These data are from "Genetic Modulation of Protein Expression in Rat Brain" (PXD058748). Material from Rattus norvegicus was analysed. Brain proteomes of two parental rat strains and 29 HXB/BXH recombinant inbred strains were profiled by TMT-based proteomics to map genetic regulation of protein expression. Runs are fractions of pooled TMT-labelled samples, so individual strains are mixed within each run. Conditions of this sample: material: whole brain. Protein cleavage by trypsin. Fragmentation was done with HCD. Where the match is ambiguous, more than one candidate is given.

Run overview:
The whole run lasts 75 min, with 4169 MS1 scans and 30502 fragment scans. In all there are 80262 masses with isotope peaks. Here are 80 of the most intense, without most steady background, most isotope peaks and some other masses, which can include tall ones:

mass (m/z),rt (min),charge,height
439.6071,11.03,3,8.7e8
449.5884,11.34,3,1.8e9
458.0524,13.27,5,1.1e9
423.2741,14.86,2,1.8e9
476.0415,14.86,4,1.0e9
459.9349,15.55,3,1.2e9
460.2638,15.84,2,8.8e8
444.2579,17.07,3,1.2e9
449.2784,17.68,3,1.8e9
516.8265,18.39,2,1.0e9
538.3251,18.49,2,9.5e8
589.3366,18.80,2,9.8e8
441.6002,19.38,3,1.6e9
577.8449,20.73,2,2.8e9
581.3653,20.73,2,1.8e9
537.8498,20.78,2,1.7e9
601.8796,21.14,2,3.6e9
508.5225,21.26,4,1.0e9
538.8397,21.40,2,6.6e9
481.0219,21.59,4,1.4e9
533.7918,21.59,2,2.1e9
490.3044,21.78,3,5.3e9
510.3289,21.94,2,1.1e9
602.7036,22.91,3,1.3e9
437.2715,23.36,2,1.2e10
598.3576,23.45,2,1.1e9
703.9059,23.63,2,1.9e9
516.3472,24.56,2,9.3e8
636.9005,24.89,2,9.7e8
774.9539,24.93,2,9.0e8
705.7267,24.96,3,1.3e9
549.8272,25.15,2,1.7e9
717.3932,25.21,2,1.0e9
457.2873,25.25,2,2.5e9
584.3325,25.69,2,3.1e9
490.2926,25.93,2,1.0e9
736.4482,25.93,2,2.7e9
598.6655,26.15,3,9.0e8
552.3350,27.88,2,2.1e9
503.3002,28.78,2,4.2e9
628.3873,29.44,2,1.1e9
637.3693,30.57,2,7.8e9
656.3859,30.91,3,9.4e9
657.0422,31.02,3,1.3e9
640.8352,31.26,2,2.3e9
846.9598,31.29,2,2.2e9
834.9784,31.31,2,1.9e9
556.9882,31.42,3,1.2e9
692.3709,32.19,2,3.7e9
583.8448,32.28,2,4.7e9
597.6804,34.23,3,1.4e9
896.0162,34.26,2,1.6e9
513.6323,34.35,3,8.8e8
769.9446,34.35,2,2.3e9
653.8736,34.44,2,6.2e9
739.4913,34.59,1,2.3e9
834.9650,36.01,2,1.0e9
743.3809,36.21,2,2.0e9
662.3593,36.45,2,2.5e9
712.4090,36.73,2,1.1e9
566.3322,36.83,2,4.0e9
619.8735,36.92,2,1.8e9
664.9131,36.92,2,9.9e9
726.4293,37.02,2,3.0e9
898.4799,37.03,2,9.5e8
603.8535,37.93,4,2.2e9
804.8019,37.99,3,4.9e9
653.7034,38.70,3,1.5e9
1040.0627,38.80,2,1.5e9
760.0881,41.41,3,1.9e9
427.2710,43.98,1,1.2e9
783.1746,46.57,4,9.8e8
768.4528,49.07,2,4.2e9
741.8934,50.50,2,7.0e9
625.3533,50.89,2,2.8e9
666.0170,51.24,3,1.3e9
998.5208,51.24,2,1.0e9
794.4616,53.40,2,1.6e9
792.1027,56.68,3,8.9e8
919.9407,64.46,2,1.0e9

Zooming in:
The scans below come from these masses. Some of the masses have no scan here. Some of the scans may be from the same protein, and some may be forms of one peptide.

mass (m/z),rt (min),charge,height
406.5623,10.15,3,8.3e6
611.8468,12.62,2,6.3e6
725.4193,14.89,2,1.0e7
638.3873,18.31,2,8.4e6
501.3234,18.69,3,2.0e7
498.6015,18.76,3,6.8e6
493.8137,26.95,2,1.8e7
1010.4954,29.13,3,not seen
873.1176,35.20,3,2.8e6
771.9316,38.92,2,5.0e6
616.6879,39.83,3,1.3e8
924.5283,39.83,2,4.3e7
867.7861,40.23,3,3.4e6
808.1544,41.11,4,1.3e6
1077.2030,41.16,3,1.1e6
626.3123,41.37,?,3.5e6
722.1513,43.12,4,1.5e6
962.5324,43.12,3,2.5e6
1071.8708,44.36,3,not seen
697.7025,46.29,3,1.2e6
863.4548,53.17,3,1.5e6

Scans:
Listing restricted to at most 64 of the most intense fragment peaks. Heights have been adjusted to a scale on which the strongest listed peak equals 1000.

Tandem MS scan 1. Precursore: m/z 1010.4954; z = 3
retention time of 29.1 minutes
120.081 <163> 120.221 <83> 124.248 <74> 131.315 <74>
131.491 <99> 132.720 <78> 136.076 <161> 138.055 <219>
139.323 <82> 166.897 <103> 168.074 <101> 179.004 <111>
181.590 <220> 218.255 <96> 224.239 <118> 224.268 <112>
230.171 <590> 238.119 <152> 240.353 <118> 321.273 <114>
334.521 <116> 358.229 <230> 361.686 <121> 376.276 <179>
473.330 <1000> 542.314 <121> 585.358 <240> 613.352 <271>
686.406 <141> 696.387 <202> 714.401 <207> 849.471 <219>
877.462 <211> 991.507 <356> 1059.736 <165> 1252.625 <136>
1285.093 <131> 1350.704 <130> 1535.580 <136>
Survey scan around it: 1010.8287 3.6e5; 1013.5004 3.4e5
Peak labels: F immonium at 120.081, Y immonium at 136.076, tag ion at 230.171, b2 at 358.229, y1 at 376.276, y2 at 473.330, b4 at 542.314, a5 at 585.358, b5 at 613.352, a6 at 686.406, b6-H2O at 696.387, b6 at 714.401, a7 at 849.471, b7 at 877.462, b8 at 991.507
Likeliest peptide: (+229.16)-AGPSATYNFTQSPSANEM(+15.99)TNNQPK(+229.16)
Probability correct: 90%

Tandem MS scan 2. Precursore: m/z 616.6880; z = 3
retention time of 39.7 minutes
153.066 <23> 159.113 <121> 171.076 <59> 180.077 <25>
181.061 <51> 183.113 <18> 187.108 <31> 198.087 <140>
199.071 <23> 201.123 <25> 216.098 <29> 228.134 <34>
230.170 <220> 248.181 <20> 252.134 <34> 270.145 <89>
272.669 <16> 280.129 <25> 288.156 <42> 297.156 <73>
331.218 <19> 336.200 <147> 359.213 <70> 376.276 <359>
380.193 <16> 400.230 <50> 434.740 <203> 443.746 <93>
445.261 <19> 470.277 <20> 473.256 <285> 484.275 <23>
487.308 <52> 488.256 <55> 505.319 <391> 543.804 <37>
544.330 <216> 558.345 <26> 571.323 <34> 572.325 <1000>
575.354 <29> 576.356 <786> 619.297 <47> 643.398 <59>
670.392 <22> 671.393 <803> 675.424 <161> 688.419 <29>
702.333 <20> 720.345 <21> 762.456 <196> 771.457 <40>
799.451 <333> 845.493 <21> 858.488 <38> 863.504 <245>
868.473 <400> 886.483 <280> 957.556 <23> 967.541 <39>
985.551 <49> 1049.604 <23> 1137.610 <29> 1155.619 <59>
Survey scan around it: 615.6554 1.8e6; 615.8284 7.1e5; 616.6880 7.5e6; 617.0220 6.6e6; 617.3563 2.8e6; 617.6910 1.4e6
Peak labels: internal SV-CO at 159.113, internal VT-H2O at 183.113, internal SV at 187.108, internal QS-H2O at 198.087, internal VT at 201.123, internal QS at 216.098, internal VQ at 228.134, tag ion at 230.170, internal SVT-H2O at 270.145, internal SVT at 288.156, a1 at 331.218, b1 at 359.213, y1 at 376.276, a2 at 445.261, b2 at 473.256, y2-H2O at 487.308, y2 at 505.319, a3 at 544.330, y3-H2O at 558.345, b3 at 572.325, y3 at 576.356, a4 at 643.398, b4 at 671.393, y4 at 675.424, y5 at 762.456, a5 at 771.457, b5 at 799.451, y6-H2O at 845.493, a6 at 858.488, y6 at 863.504, b6-H2O at 868.473, b6 at 886.483, a7 at 957.556, b7-H2O at 967.541, b7 at 985.551, y8 at 1049.604, b9-H2O at 1155.619
Likeliest peptide: (+229.16)-ENVVQSVTSVAEK(+229.16)
Probability correct: 99%

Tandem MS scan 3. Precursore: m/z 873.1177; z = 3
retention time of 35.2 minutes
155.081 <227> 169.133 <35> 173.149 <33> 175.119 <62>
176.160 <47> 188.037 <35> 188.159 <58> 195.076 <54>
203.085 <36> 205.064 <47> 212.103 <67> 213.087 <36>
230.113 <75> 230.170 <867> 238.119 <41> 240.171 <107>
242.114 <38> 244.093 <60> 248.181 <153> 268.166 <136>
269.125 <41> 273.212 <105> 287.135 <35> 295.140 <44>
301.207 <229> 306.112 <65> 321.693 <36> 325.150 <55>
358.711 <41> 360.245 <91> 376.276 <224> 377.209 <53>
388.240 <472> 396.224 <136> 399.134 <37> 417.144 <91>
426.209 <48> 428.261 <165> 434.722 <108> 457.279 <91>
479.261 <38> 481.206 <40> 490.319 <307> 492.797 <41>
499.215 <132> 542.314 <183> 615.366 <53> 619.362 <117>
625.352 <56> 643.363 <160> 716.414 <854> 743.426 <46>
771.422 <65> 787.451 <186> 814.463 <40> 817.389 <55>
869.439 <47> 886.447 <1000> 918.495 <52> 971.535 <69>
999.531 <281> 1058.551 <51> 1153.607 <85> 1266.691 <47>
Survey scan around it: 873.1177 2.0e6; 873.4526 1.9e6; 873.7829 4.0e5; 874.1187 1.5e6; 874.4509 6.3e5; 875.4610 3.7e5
Peak labels: internal PG at 155.081, internal MA at 203.085, internal GM(+15.99) at 205.064, internal TQ-H2O at 212.103, internal TQ at 230.113, tag ion at 230.170, internal SPG at 242.114, internal QD at 244.093, internal LPG at 268.166, internal GTQ-H2O at 269.125, a1 at 273.212, internal GTQ at 287.135, b1 at 301.207, internal TGM(+15.99) at 306.112, y4++ at 358.711, a2 at 360.245, y1 at 376.276, b2 at 388.240, internal PGIQ at 396.224, y2 at 490.319, internal PGTQD at 499.215, b4 at 542.314, a5 at 615.366, y3 at 619.362, b5-H2O at 625.352, b5 at 643.363, y4 at 716.414, a6 at 743.426, b6 at 771.422, y5 at 787.451, b7 at 886.447, y6 at 918.495, a8 at 971.535, b8 at 999.531, y8-CH4SO at 1058.551, b10 at 1153.607, b11 at 1266.691
Likeliest peptide: (+229.16)-ASPGTQDLPGIQTGM(+15.99)MAPENK(+229.16)
Probability correct: 95%

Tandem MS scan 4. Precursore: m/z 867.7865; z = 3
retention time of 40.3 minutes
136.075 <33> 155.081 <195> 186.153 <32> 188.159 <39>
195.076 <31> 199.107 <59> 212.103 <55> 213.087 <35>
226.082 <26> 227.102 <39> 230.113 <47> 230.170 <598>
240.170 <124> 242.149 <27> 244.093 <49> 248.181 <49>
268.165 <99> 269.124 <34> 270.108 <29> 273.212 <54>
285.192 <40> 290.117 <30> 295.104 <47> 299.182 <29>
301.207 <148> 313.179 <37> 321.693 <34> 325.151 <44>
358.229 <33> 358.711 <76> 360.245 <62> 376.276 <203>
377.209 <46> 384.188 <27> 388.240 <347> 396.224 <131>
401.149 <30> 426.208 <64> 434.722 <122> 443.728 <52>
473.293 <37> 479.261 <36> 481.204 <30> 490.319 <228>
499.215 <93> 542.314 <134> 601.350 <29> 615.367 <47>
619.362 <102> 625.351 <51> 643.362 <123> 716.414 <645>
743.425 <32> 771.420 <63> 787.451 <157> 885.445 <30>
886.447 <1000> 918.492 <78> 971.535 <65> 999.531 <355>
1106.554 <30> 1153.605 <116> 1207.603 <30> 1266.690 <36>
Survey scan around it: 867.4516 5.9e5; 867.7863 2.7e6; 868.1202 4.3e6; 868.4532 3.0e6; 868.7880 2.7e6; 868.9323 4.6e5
Relative to scan 3, this peptide measures about 15.99 Da lighter. Shared peaks include scan 3's b11, y1, y2, y3, y4, y4++, y5 and y6.
Peak labels: internal PG at 155.081, internal PE-CO at 199.107, internal TQ-H2O at 212.103, internal PE at 227.102, internal TQ at 230.113, tag ion at 230.170, internal IQ at 242.149, internal QD at 244.093, internal LPG at 268.165, a1 at 273.212, internal TGM at 290.117, b1 at 301.207, y4++ at 358.711, a2 at 360.245, y1 at 376.276, internal PGTQ at 384.188, b2 at 388.240, internal PGIQ at 396.224, y2-NH3 at 473.293, y2 at 490.319, internal PGTQD at 499.215, b4 at 542.314, y3-H2O at 601.350, a5 at 615.367, y3 at 619.362, b5-H2O at 625.351, b5 at 643.362, y4 at 716.414, a6 at 743.425, b6 at 771.420, y5 at 787.451, b7 at 886.447, y6 at 918.492, a8 at 971.535, b8 at 999.531, y8 at 1106.554, b10 at 1153.605, y9 at 1207.603, b11 at 1266.690
Likeliest peptide: (+229.16)-ASPGTQDLPGIQTGMMAPENK(+229.16)
Probability correct: 99%

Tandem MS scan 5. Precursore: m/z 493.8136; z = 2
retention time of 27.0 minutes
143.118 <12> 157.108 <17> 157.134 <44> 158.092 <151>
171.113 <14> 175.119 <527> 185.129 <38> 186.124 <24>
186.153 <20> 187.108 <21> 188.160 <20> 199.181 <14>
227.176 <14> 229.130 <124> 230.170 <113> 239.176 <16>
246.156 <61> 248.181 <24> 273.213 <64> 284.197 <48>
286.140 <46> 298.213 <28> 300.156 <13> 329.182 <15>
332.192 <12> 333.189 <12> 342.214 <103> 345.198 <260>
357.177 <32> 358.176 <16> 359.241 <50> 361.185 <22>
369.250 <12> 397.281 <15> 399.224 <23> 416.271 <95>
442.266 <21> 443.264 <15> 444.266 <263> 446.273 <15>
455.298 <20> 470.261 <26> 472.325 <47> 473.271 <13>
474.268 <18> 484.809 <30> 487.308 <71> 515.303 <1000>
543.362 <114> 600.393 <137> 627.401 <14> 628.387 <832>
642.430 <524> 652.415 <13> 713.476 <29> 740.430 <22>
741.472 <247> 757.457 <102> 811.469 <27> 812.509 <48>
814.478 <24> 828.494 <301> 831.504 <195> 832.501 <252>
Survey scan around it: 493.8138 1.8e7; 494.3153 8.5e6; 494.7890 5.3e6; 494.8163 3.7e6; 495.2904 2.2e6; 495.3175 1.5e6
Peak labels: internal VA-CO at 143.118, y1-H2O at 157.108, internal AI-CO at 157.134, y1-NH3 at 158.092, internal VA at 171.113, y1 at 175.119, internal AI at 185.129, internal IL-CO at 199.181, internal IL at 227.176, y2-NH3 at 229.130, tag ion at 230.170, y2 at 246.156, internal VAI at 284.197, internal AIL at 298.213, y3-NH3 at 342.214, b1 at 345.198, y3 at 359.241, internal AILA at 369.250, internal VAIL at 397.281, a2 at 416.271, b2 at 444.266, y4-NH3 at 455.298, y4 at 472.325, prec-H2O++ at 484.809, a3 at 487.308, b3 at 515.303, y5 at 543.362, a4 at 600.393, b4 at 628.387, y6 at 642.430, a5 at 713.476, b5 at 741.472, b6 at 812.509
Likeliest peptide: (+229.16)-DVAILAR
Probability correct: 99%

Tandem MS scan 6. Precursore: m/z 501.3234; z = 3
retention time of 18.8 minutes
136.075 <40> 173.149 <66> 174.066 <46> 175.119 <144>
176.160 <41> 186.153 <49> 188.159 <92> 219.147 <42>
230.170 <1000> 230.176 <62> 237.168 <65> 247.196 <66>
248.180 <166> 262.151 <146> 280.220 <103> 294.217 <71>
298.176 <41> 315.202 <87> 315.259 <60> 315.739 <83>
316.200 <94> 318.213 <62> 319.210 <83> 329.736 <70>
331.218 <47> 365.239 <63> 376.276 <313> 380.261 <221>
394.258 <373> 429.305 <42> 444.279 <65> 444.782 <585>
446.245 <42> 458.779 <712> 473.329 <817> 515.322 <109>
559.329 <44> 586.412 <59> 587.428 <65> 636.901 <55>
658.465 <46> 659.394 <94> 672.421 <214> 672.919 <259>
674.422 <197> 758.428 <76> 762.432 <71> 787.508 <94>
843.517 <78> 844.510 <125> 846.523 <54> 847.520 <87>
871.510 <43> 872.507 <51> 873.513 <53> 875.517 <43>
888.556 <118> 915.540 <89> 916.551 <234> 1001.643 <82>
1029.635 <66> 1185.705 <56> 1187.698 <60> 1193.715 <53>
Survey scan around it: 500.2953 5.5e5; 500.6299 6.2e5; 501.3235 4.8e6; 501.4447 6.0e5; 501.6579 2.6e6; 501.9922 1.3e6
Peak labels: tag ion at 230.170, y2++ at 237.168, b1++ at 294.217, b2++ at 329.736, y1 at 376.276, b3++ at 394.258, b4++ at 458.779, y2 at 473.329, b5++ at 515.322, y3 at 586.412, b1 at 587.428, b2 at 658.465, b3 at 787.508, a4 at 888.556, y6 at 915.540, b4 at 916.551, a5 at 1001.643, b5 at 1029.635
Likeliest peptide: (+229.16)-K(+229.16)AEEIPK(+229.16)
Probability correct: 99%

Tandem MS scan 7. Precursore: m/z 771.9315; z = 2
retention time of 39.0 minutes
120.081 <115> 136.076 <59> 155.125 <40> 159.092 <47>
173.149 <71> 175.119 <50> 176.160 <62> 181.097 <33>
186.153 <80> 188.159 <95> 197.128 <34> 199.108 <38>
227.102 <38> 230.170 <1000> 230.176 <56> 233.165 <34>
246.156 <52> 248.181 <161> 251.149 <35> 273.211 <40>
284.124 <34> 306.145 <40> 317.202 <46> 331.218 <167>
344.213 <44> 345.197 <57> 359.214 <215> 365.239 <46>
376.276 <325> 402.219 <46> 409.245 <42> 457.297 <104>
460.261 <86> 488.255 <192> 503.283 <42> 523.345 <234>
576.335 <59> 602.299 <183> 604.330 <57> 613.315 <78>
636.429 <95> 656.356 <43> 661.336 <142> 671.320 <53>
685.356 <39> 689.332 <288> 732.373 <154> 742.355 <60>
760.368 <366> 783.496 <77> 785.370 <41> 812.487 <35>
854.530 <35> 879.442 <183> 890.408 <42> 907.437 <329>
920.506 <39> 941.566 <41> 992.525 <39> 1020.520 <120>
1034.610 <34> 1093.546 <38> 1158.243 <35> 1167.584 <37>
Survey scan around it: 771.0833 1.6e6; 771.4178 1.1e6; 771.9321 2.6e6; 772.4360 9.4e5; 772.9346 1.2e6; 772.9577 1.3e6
Peak labels: F immonium at 120.081, tag ion at 230.170, internal SAF at 306.145, a1 at 331.218, b1 at 359.214, y1 at 376.276, a2 at 460.261, b2 at 488.255, y2 at 523.345, b3 at 602.299, y3 at 636.429, a4 at 661.336, b4-H2O at 671.320, b4 at 689.332, a5 at 732.373, b5-H2O at 742.355, b5 at 760.368, y4 at 783.496, y5 at 854.530, a6 at 879.442, b6-NH3 at 890.408, b6 at 907.437, y6 at 941.566, a7 at 992.525, b7 at 1020.520, b8 at 1167.584
Likeliest peptide: (+229.16)-EENSAFIFK(+229.16)
Probability correct: 99%

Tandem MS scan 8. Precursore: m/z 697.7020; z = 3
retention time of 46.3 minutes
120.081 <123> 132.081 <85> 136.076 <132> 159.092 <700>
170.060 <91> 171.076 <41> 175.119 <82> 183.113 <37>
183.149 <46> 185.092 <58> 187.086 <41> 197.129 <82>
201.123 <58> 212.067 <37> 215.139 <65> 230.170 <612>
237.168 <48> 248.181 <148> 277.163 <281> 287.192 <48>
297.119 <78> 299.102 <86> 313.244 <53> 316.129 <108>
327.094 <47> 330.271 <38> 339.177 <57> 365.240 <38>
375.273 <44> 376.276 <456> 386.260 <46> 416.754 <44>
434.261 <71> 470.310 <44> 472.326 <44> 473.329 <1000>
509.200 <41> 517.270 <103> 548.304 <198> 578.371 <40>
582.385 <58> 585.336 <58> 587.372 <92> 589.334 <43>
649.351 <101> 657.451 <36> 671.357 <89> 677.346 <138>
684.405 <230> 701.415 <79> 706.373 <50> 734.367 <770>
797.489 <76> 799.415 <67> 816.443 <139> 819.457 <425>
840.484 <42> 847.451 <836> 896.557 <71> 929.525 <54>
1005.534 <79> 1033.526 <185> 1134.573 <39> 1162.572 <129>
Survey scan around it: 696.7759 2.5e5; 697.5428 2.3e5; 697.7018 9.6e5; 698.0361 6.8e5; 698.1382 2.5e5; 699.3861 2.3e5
Peak labels: F immonium at 120.081, W immonium at 159.092, tag ion at 230.170, y2++ at 237.168, b1 at 287.192, internal WE at 316.129, y1 at 376.276, b2 at 434.261, y2 at 473.329, b3 at 548.304, y3 at 587.372, a4 at 649.351, b4 at 677.346, y4 at 701.415, a5 at 706.373, b5 at 734.367, y5-NH3 at 799.415, y5 at 816.443, a6 at 819.457, b6 at 847.451, y6 at 929.525, a7 at 1005.534, b7 at 1033.526, a8 at 1134.573, b8 at 1162.572
Likeliest peptide: (+229.16)-GFNEGLWEIDNNPK(+229.16)
Probability correct: 99%

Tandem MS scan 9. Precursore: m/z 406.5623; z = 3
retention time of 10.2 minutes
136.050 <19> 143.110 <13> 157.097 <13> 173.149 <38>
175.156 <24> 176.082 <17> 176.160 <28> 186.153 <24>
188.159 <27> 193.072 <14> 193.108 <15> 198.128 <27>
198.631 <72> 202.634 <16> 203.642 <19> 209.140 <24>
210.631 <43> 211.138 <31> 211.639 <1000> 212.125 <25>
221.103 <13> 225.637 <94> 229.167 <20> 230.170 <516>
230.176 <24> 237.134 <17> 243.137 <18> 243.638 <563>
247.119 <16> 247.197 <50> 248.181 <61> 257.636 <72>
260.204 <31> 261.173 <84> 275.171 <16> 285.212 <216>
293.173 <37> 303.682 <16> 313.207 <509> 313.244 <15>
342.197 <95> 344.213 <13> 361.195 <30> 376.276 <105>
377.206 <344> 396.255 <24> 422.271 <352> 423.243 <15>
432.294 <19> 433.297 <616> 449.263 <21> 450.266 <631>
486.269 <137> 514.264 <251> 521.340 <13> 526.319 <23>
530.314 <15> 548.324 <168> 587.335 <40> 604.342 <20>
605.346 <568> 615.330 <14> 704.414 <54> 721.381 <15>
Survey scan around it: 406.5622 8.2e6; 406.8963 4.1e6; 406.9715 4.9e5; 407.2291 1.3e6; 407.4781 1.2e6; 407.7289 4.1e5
Peak labels: tag ion at 230.170, b2++ at 257.636, y1 at 376.276, b1 at 377.206, y2 at 433.297, b2-CH4SO at 450.266, a2 at 486.269, b2 at 514.264, y3-H2O at 530.314, y3 at 548.324, y4-H2O at 587.335, y4 at 605.346, y5 at 704.414, b5-CH4SO at 721.381
Likeliest peptide: (+229.16)-M(+15.99)HVGDGK(+229.16)
Probability correct: 99%

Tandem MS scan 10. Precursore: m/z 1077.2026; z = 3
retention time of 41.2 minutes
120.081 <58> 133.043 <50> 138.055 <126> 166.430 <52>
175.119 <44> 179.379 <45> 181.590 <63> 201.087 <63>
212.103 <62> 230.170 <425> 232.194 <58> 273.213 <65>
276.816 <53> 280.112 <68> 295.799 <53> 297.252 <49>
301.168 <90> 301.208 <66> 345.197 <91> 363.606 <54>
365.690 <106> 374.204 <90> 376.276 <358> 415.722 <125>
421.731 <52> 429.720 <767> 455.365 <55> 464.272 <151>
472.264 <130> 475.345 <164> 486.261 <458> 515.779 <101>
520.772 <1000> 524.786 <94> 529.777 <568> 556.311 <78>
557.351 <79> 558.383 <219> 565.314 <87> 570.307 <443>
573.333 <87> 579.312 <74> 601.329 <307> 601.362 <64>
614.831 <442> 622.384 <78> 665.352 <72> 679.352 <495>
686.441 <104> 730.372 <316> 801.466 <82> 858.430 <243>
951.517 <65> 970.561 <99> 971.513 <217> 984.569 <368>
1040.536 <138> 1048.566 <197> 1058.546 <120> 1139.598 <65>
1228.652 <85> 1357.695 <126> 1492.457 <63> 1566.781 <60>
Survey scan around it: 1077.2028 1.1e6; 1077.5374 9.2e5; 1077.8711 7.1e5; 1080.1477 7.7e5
Peak labels: F immonium at 120.081, C(cam) immonium at 133.043, internal AE at 201.087, internal PN at 212.103, tag ion at 230.170, a1 at 273.213, b3++ at 301.168, b1 at 301.208, b4++ at 365.690, y1 at 376.276, b5++ at 429.720, b2 at 464.272, y2 at 475.345, b6++ at 486.261, y7-H2O++ at 515.779, b7-H2O++ at 520.772, y7++ at 524.786, b7++ at 529.777, y3-CH4SO at 558.383, b8-H2O++ at 570.307, a3 at 573.333, b8++ at 579.312, b3 at 601.329, b9++ at 614.831, y3 at 622.384, b10++ at 679.352, y4-CH4SO at 686.441, b4 at 730.372, b5 at 858.430, y6 at 951.517, b6 at 971.513, y7-CH4SO at 984.569, b7-H2O at 1040.536, y7 at 1048.566, b7 at 1058.546, b8-H2O at 1139.598, b9 at 1228.652, b10 at 1357.695
Likeliest peptide: (+229.16)-AYHEQLSVAEITSSC(+57.02)FEPNSQM(+15.99)VK(+229.16)
Probability correct: 99%

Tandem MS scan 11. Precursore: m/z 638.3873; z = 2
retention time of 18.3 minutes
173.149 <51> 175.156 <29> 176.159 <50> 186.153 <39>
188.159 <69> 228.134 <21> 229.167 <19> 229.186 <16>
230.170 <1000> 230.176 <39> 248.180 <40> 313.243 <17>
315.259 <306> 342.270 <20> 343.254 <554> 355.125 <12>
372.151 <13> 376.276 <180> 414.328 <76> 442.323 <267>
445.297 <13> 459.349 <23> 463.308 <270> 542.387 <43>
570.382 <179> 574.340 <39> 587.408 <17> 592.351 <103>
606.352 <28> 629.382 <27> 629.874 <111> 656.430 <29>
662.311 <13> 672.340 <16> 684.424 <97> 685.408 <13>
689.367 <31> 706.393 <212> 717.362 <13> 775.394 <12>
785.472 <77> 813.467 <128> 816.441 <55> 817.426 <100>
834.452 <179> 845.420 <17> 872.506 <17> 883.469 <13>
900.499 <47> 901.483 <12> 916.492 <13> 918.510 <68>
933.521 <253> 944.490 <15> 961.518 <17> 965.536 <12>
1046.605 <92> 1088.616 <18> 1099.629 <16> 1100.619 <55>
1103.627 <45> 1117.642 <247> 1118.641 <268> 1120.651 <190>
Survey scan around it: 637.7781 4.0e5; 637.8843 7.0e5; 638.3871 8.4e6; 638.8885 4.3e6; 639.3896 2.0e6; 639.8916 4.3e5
Peak labels: internal VQ at 228.134, tag ion at 230.170, a1 at 315.259, b1 at 343.254, internal QNE at 372.151, y1 at 376.276, a2 at 414.328, b2 at 442.323, y2-H2O at 445.297, y2 at 463.308, a3 at 542.387, b3 at 570.382, y3-H2O at 574.340, y3 at 592.351, prec-H2O++ at 629.382, prec-NH3++ at 629.874, a4 at 656.430, b4 at 684.424, y4-NH3 at 689.367, y4 at 706.393, a5 at 785.472, b5 at 813.467, y5-H2O at 816.441, y5-NH3 at 817.426, y5 at 834.452, a6 at 872.506, b6-NH3 at 883.469, b6 at 900.499, y6-NH3 at 916.492, y6 at 933.521
Likeliest peptide: (+229.16)-LVQNESK(+229.16)
Probability correct: 99%

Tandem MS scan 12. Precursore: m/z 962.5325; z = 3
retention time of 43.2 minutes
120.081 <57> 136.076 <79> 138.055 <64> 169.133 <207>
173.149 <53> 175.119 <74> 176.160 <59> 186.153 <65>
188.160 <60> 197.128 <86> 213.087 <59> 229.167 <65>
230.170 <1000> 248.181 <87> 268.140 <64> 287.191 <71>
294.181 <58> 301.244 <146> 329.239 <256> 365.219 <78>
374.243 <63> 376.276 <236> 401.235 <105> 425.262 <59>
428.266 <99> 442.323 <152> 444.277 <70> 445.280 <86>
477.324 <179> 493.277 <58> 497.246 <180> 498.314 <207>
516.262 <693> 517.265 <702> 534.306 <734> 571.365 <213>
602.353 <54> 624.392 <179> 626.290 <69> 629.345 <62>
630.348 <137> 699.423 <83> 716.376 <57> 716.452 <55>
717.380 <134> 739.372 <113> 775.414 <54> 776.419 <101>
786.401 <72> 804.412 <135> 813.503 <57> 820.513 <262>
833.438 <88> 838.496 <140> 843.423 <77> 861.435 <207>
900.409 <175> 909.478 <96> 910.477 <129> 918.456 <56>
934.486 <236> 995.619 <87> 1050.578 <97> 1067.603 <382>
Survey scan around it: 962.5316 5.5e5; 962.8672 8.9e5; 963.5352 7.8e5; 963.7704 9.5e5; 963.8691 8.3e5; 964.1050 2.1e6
Peak labels: F immonium at 120.081, Y immonium at 136.076, tag ion at 230.170, internal PPV at 294.181, a1 at 301.244, b1 at 329.239, internal PPVA at 365.219, y1 at 376.276, b5++ at 428.266, b2 at 442.323, y2 at 477.324, internal PPVAQ at 493.277, internal QRPD at 497.246, b7++ at 534.306, b3 at 571.365, y3 at 624.392, b4 at 699.423, y5 at 820.513, b5-NH3 at 838.496, b7-NH3 at 1050.578, b7 at 1067.603
Likeliest peptide: (+229.16)-VIEQRPDPPVAQEYDVPVFTK(+229.16)
Probability correct: 99%

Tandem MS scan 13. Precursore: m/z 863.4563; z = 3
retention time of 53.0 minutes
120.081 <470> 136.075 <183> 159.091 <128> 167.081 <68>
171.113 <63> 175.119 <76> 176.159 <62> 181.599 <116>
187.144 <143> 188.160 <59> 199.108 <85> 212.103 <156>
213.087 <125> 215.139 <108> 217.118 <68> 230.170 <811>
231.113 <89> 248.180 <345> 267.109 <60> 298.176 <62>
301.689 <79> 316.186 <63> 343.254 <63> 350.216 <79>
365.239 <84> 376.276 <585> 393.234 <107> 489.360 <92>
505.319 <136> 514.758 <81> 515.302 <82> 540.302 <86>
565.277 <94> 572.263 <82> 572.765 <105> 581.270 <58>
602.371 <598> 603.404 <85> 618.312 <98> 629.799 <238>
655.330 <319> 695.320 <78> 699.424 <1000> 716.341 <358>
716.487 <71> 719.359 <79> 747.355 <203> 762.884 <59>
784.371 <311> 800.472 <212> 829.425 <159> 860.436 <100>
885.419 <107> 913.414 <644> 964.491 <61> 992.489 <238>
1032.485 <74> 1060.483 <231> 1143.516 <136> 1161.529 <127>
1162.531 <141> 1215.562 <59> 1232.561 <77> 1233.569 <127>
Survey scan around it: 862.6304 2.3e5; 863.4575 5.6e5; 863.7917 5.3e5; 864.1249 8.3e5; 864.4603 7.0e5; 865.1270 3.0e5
Peak labels: F immonium at 120.081, Y immonium at 136.075, internal TP-CO at 171.113, internal TI-CO at 187.144, internal TP at 199.108, internal TI at 215.139, tag ion at 230.170, internal TIT-H2O at 298.176, y3++ at 301.689, internal TIT at 316.186, y4++ at 350.216, a1 at 365.239, y1 at 376.276, b1 at 393.234, y2 at 505.319, b2 at 540.302, y3 at 602.371, b3 at 655.330, y4 at 699.424, b4 at 784.371, y5 at 800.472, a5 at 885.419, b5 at 913.414, a6 at 1032.485, b6 at 1060.483, b7-H2O at 1143.516, b7 at 1161.529, b7 isotope at 1162.531, b8 at 1232.561
Likeliest peptide: (+229.16)-YFDEEFTAQTITITPPEK(+229.16)
Probability correct: 99%

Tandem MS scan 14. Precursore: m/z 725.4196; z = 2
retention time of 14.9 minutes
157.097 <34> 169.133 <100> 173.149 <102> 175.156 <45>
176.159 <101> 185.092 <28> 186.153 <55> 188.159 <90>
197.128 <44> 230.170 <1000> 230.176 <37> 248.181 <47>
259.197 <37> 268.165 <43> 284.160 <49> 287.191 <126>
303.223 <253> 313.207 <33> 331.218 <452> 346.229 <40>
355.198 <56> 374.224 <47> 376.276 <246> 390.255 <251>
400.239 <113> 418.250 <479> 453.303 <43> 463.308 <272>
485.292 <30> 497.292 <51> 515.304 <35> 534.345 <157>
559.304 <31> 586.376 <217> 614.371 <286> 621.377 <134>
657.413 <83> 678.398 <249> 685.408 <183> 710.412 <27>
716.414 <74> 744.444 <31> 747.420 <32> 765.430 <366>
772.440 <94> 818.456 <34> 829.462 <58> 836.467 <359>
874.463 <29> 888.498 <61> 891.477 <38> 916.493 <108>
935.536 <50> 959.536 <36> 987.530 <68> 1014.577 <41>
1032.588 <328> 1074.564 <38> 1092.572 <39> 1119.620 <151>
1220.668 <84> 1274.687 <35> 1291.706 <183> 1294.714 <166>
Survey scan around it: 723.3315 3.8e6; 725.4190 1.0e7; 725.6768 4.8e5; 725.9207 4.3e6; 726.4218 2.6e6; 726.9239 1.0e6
Peak labels: internal SP-CO at 157.097, internal PV-CO at 169.133, internal SP at 185.092, internal PV at 197.128, tag ion at 230.170, internal PVA at 268.165, internal SPV at 284.160, a1 at 303.223, b1 at 331.218, internal SPVA at 355.198, y1 at 376.276, a2 at 390.255, b2-H2O at 400.239, b2 at 418.250, y2 at 463.308, b3-H2O at 497.292, b3 at 515.304, y3 at 534.345, a4 at 586.376, b4 at 614.371, y4 at 621.377, a5 at 657.413, y5 at 678.398, b5 at 685.408, prec-H2O++ at 716.414, a6 at 744.444, y6-H2O at 747.420, y6 at 765.430, b6 at 772.440, y7-H2O at 818.456, b7 at 829.462, y7 at 836.467, a8 at 888.498, b8 at 916.493, y8 at 935.536, a9 at 959.536, b9 at 987.530, y9-H2O at 1014.577, y9 at 1032.588, b10 at 1074.564, y10 at 1119.620
Likeliest peptide: (+229.16)-TSPVASGSASK(+229.16)
Probability correct: 99%

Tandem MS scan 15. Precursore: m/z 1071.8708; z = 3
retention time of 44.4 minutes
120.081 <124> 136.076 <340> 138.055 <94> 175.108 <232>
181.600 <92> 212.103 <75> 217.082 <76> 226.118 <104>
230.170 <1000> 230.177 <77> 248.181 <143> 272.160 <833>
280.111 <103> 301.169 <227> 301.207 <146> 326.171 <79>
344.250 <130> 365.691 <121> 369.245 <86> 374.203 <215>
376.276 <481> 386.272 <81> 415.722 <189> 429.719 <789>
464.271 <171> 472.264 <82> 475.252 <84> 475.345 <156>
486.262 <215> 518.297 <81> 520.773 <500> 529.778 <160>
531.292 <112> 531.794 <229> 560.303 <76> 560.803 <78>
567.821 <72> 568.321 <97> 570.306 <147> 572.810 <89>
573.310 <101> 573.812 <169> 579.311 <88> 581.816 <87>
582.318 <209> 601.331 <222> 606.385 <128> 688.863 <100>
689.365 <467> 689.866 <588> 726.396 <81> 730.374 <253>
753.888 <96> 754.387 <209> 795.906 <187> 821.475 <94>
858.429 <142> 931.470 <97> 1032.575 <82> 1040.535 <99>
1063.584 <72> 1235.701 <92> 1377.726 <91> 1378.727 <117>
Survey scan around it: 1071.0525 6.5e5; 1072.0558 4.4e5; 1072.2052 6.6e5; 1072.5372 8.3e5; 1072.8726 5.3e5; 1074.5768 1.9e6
Compared with scan 10, the neutral mass is about 16.00 Da lighter. The peaks in common include that scan's b4++, b5, b5++, b6++, b7++, b8++, y1 and y2. Shifted by that mass: that scan's y3 to 606.385, y7 to 1032.575.
Peak labels: F immonium at 120.081, Y immonium at 136.076, tag ion at 230.170, b3++ at 301.169, b1 at 301.207, b4++ at 365.691, y1 at 376.276, b5++ at 429.719, b2 at 464.271, y2 at 475.345, b6++ at 486.262, b7-H2O++ at 520.773, b7++ at 529.778, b8-H2O++ at 570.306, b8++ at 579.311, b3 at 601.331, y3 at 606.385, b4 at 730.374, y5 at 821.475, b5 at 858.429, y7 at 1032.575, b7-H2O at 1040.535
Likeliest peptide: (+229.16)-AYHEQLSVAEITSSC(+57.02)FEPNSQMVK(+229.16)
Probability correct: 99%

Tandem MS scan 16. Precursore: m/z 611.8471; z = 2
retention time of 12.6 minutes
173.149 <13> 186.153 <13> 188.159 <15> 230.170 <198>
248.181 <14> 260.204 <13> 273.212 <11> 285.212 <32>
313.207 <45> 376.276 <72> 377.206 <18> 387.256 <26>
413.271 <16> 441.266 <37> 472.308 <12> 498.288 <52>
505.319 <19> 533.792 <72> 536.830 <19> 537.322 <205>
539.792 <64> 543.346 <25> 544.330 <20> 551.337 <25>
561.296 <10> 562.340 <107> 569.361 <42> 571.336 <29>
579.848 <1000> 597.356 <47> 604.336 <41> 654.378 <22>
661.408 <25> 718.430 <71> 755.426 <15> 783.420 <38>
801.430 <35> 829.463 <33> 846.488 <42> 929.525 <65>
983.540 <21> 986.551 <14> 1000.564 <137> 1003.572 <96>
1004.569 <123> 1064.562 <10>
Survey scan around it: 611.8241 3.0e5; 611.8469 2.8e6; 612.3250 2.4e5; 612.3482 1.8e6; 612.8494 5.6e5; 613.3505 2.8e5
Peak labels: tag ion at 230.170, y1 at 376.276, b1 at 377.206, b2-CH4SO at 441.266, b3-CH4SO at 498.288, y2 at 505.319, y3-H2O at 544.330, y3 at 562.340, prec-CH4SO++ at 579.848, b4-CH4SO at 597.356, b5-CH4SO at 654.378, y4 at 661.408, y5 at 718.430, b6-CH4SO at 783.420, y6-NH3 at 829.463, y6 at 846.488
Likeliest peptide: (+229.16)-M(+15.99)QGVGEK(+229.16)
Probability correct: 90%

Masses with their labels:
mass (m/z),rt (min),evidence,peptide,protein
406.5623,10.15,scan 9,(+229.16)-M(+15.99)HVGDGK(+229.16),Grm5 (or a close relative)
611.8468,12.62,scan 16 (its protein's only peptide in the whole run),(+229.16)-M(+15.99)QGVGEK(+229.16),Usp22 (rests on one peptide)
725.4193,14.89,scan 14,(+229.16)-TSPVASGSASK(+229.16),Cep170
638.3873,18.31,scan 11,(+229.16)-LVQNESK(+229.16),Cep170
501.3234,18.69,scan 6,(+229.16)-K(+229.16)AEEIPK(+229.16),Cep170
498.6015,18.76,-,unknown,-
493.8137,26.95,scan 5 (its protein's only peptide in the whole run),(+229.16)-DVAILAR,Cep170b (rests on one peptide)
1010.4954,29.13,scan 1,(+229.16)-AGPSATYNFTQSPSANEM(+15.99)TNNQPK(+229.16),Maged1
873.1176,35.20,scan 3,(+229.16)-ASPGTQDLPGIQTGM(+15.99)MAPENK(+229.16),Cep170
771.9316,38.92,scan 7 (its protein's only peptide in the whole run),(+229.16)-EENSAFIFK(+229.16),Kcnt1 (rests on one peptide)
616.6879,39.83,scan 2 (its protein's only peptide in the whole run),(+229.16)-ENVVQSVTSVAEK(+229.16),a variant or close relative of Sncg (rests on one peptide)
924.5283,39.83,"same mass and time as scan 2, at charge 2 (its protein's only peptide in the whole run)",(+229.16)-ENVVQSVTSVAEK(+229.16),a variant or close relative of Sncg (rests on one peptide)
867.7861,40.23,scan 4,(+229.16)-ASPGTQDLPGIQTGMMAPENK(+229.16),Cep170
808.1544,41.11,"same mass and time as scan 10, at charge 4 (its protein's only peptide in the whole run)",(+229.16)-AYHEQLSVAEITSSC(+57.02)FEPNSQM(+15.99)VK(+229.16),Tuba8 (rests on one peptide)
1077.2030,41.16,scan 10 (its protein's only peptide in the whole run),(+229.16)-AYHEQLSVAEITSSC(+57.02)FEPNSQM(+15.99)VK(+229.16),Tuba8 (rests on one peptide)
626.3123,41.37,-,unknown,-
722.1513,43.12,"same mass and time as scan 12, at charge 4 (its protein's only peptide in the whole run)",(+229.16)-VIEQRPDPPVAQEYDVPVFTK(+229.16),Nprl2 (rests on one peptide)
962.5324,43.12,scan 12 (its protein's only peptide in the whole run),(+229.16)-VIEQRPDPPVAQEYDVPVFTK(+229.16),Nprl2 (rests on one peptide)
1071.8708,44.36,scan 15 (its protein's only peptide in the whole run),(+229.16)-AYHEQLSVAEITSSC(+57.02)FEPNSQMVK(+229.16),Tuba8 (rests on one peptide)
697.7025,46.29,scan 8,(+229.16)-GFNEGLWEIDNNPK(+229.16),Psip1
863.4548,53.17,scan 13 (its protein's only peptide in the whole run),(+229.16)-YFDEEFTAQTITITPPEK(+229.16),Akt3 (rests on one peptide)

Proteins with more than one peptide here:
- Scans 3, 4, 6, 11 and 14: 4 peptides of Centrosomal protein 170 (Cep170, A0A0G2K315). These scans cover residues 311-331, 856-862, 865-871 and 1130-1140 of its 1650 residues.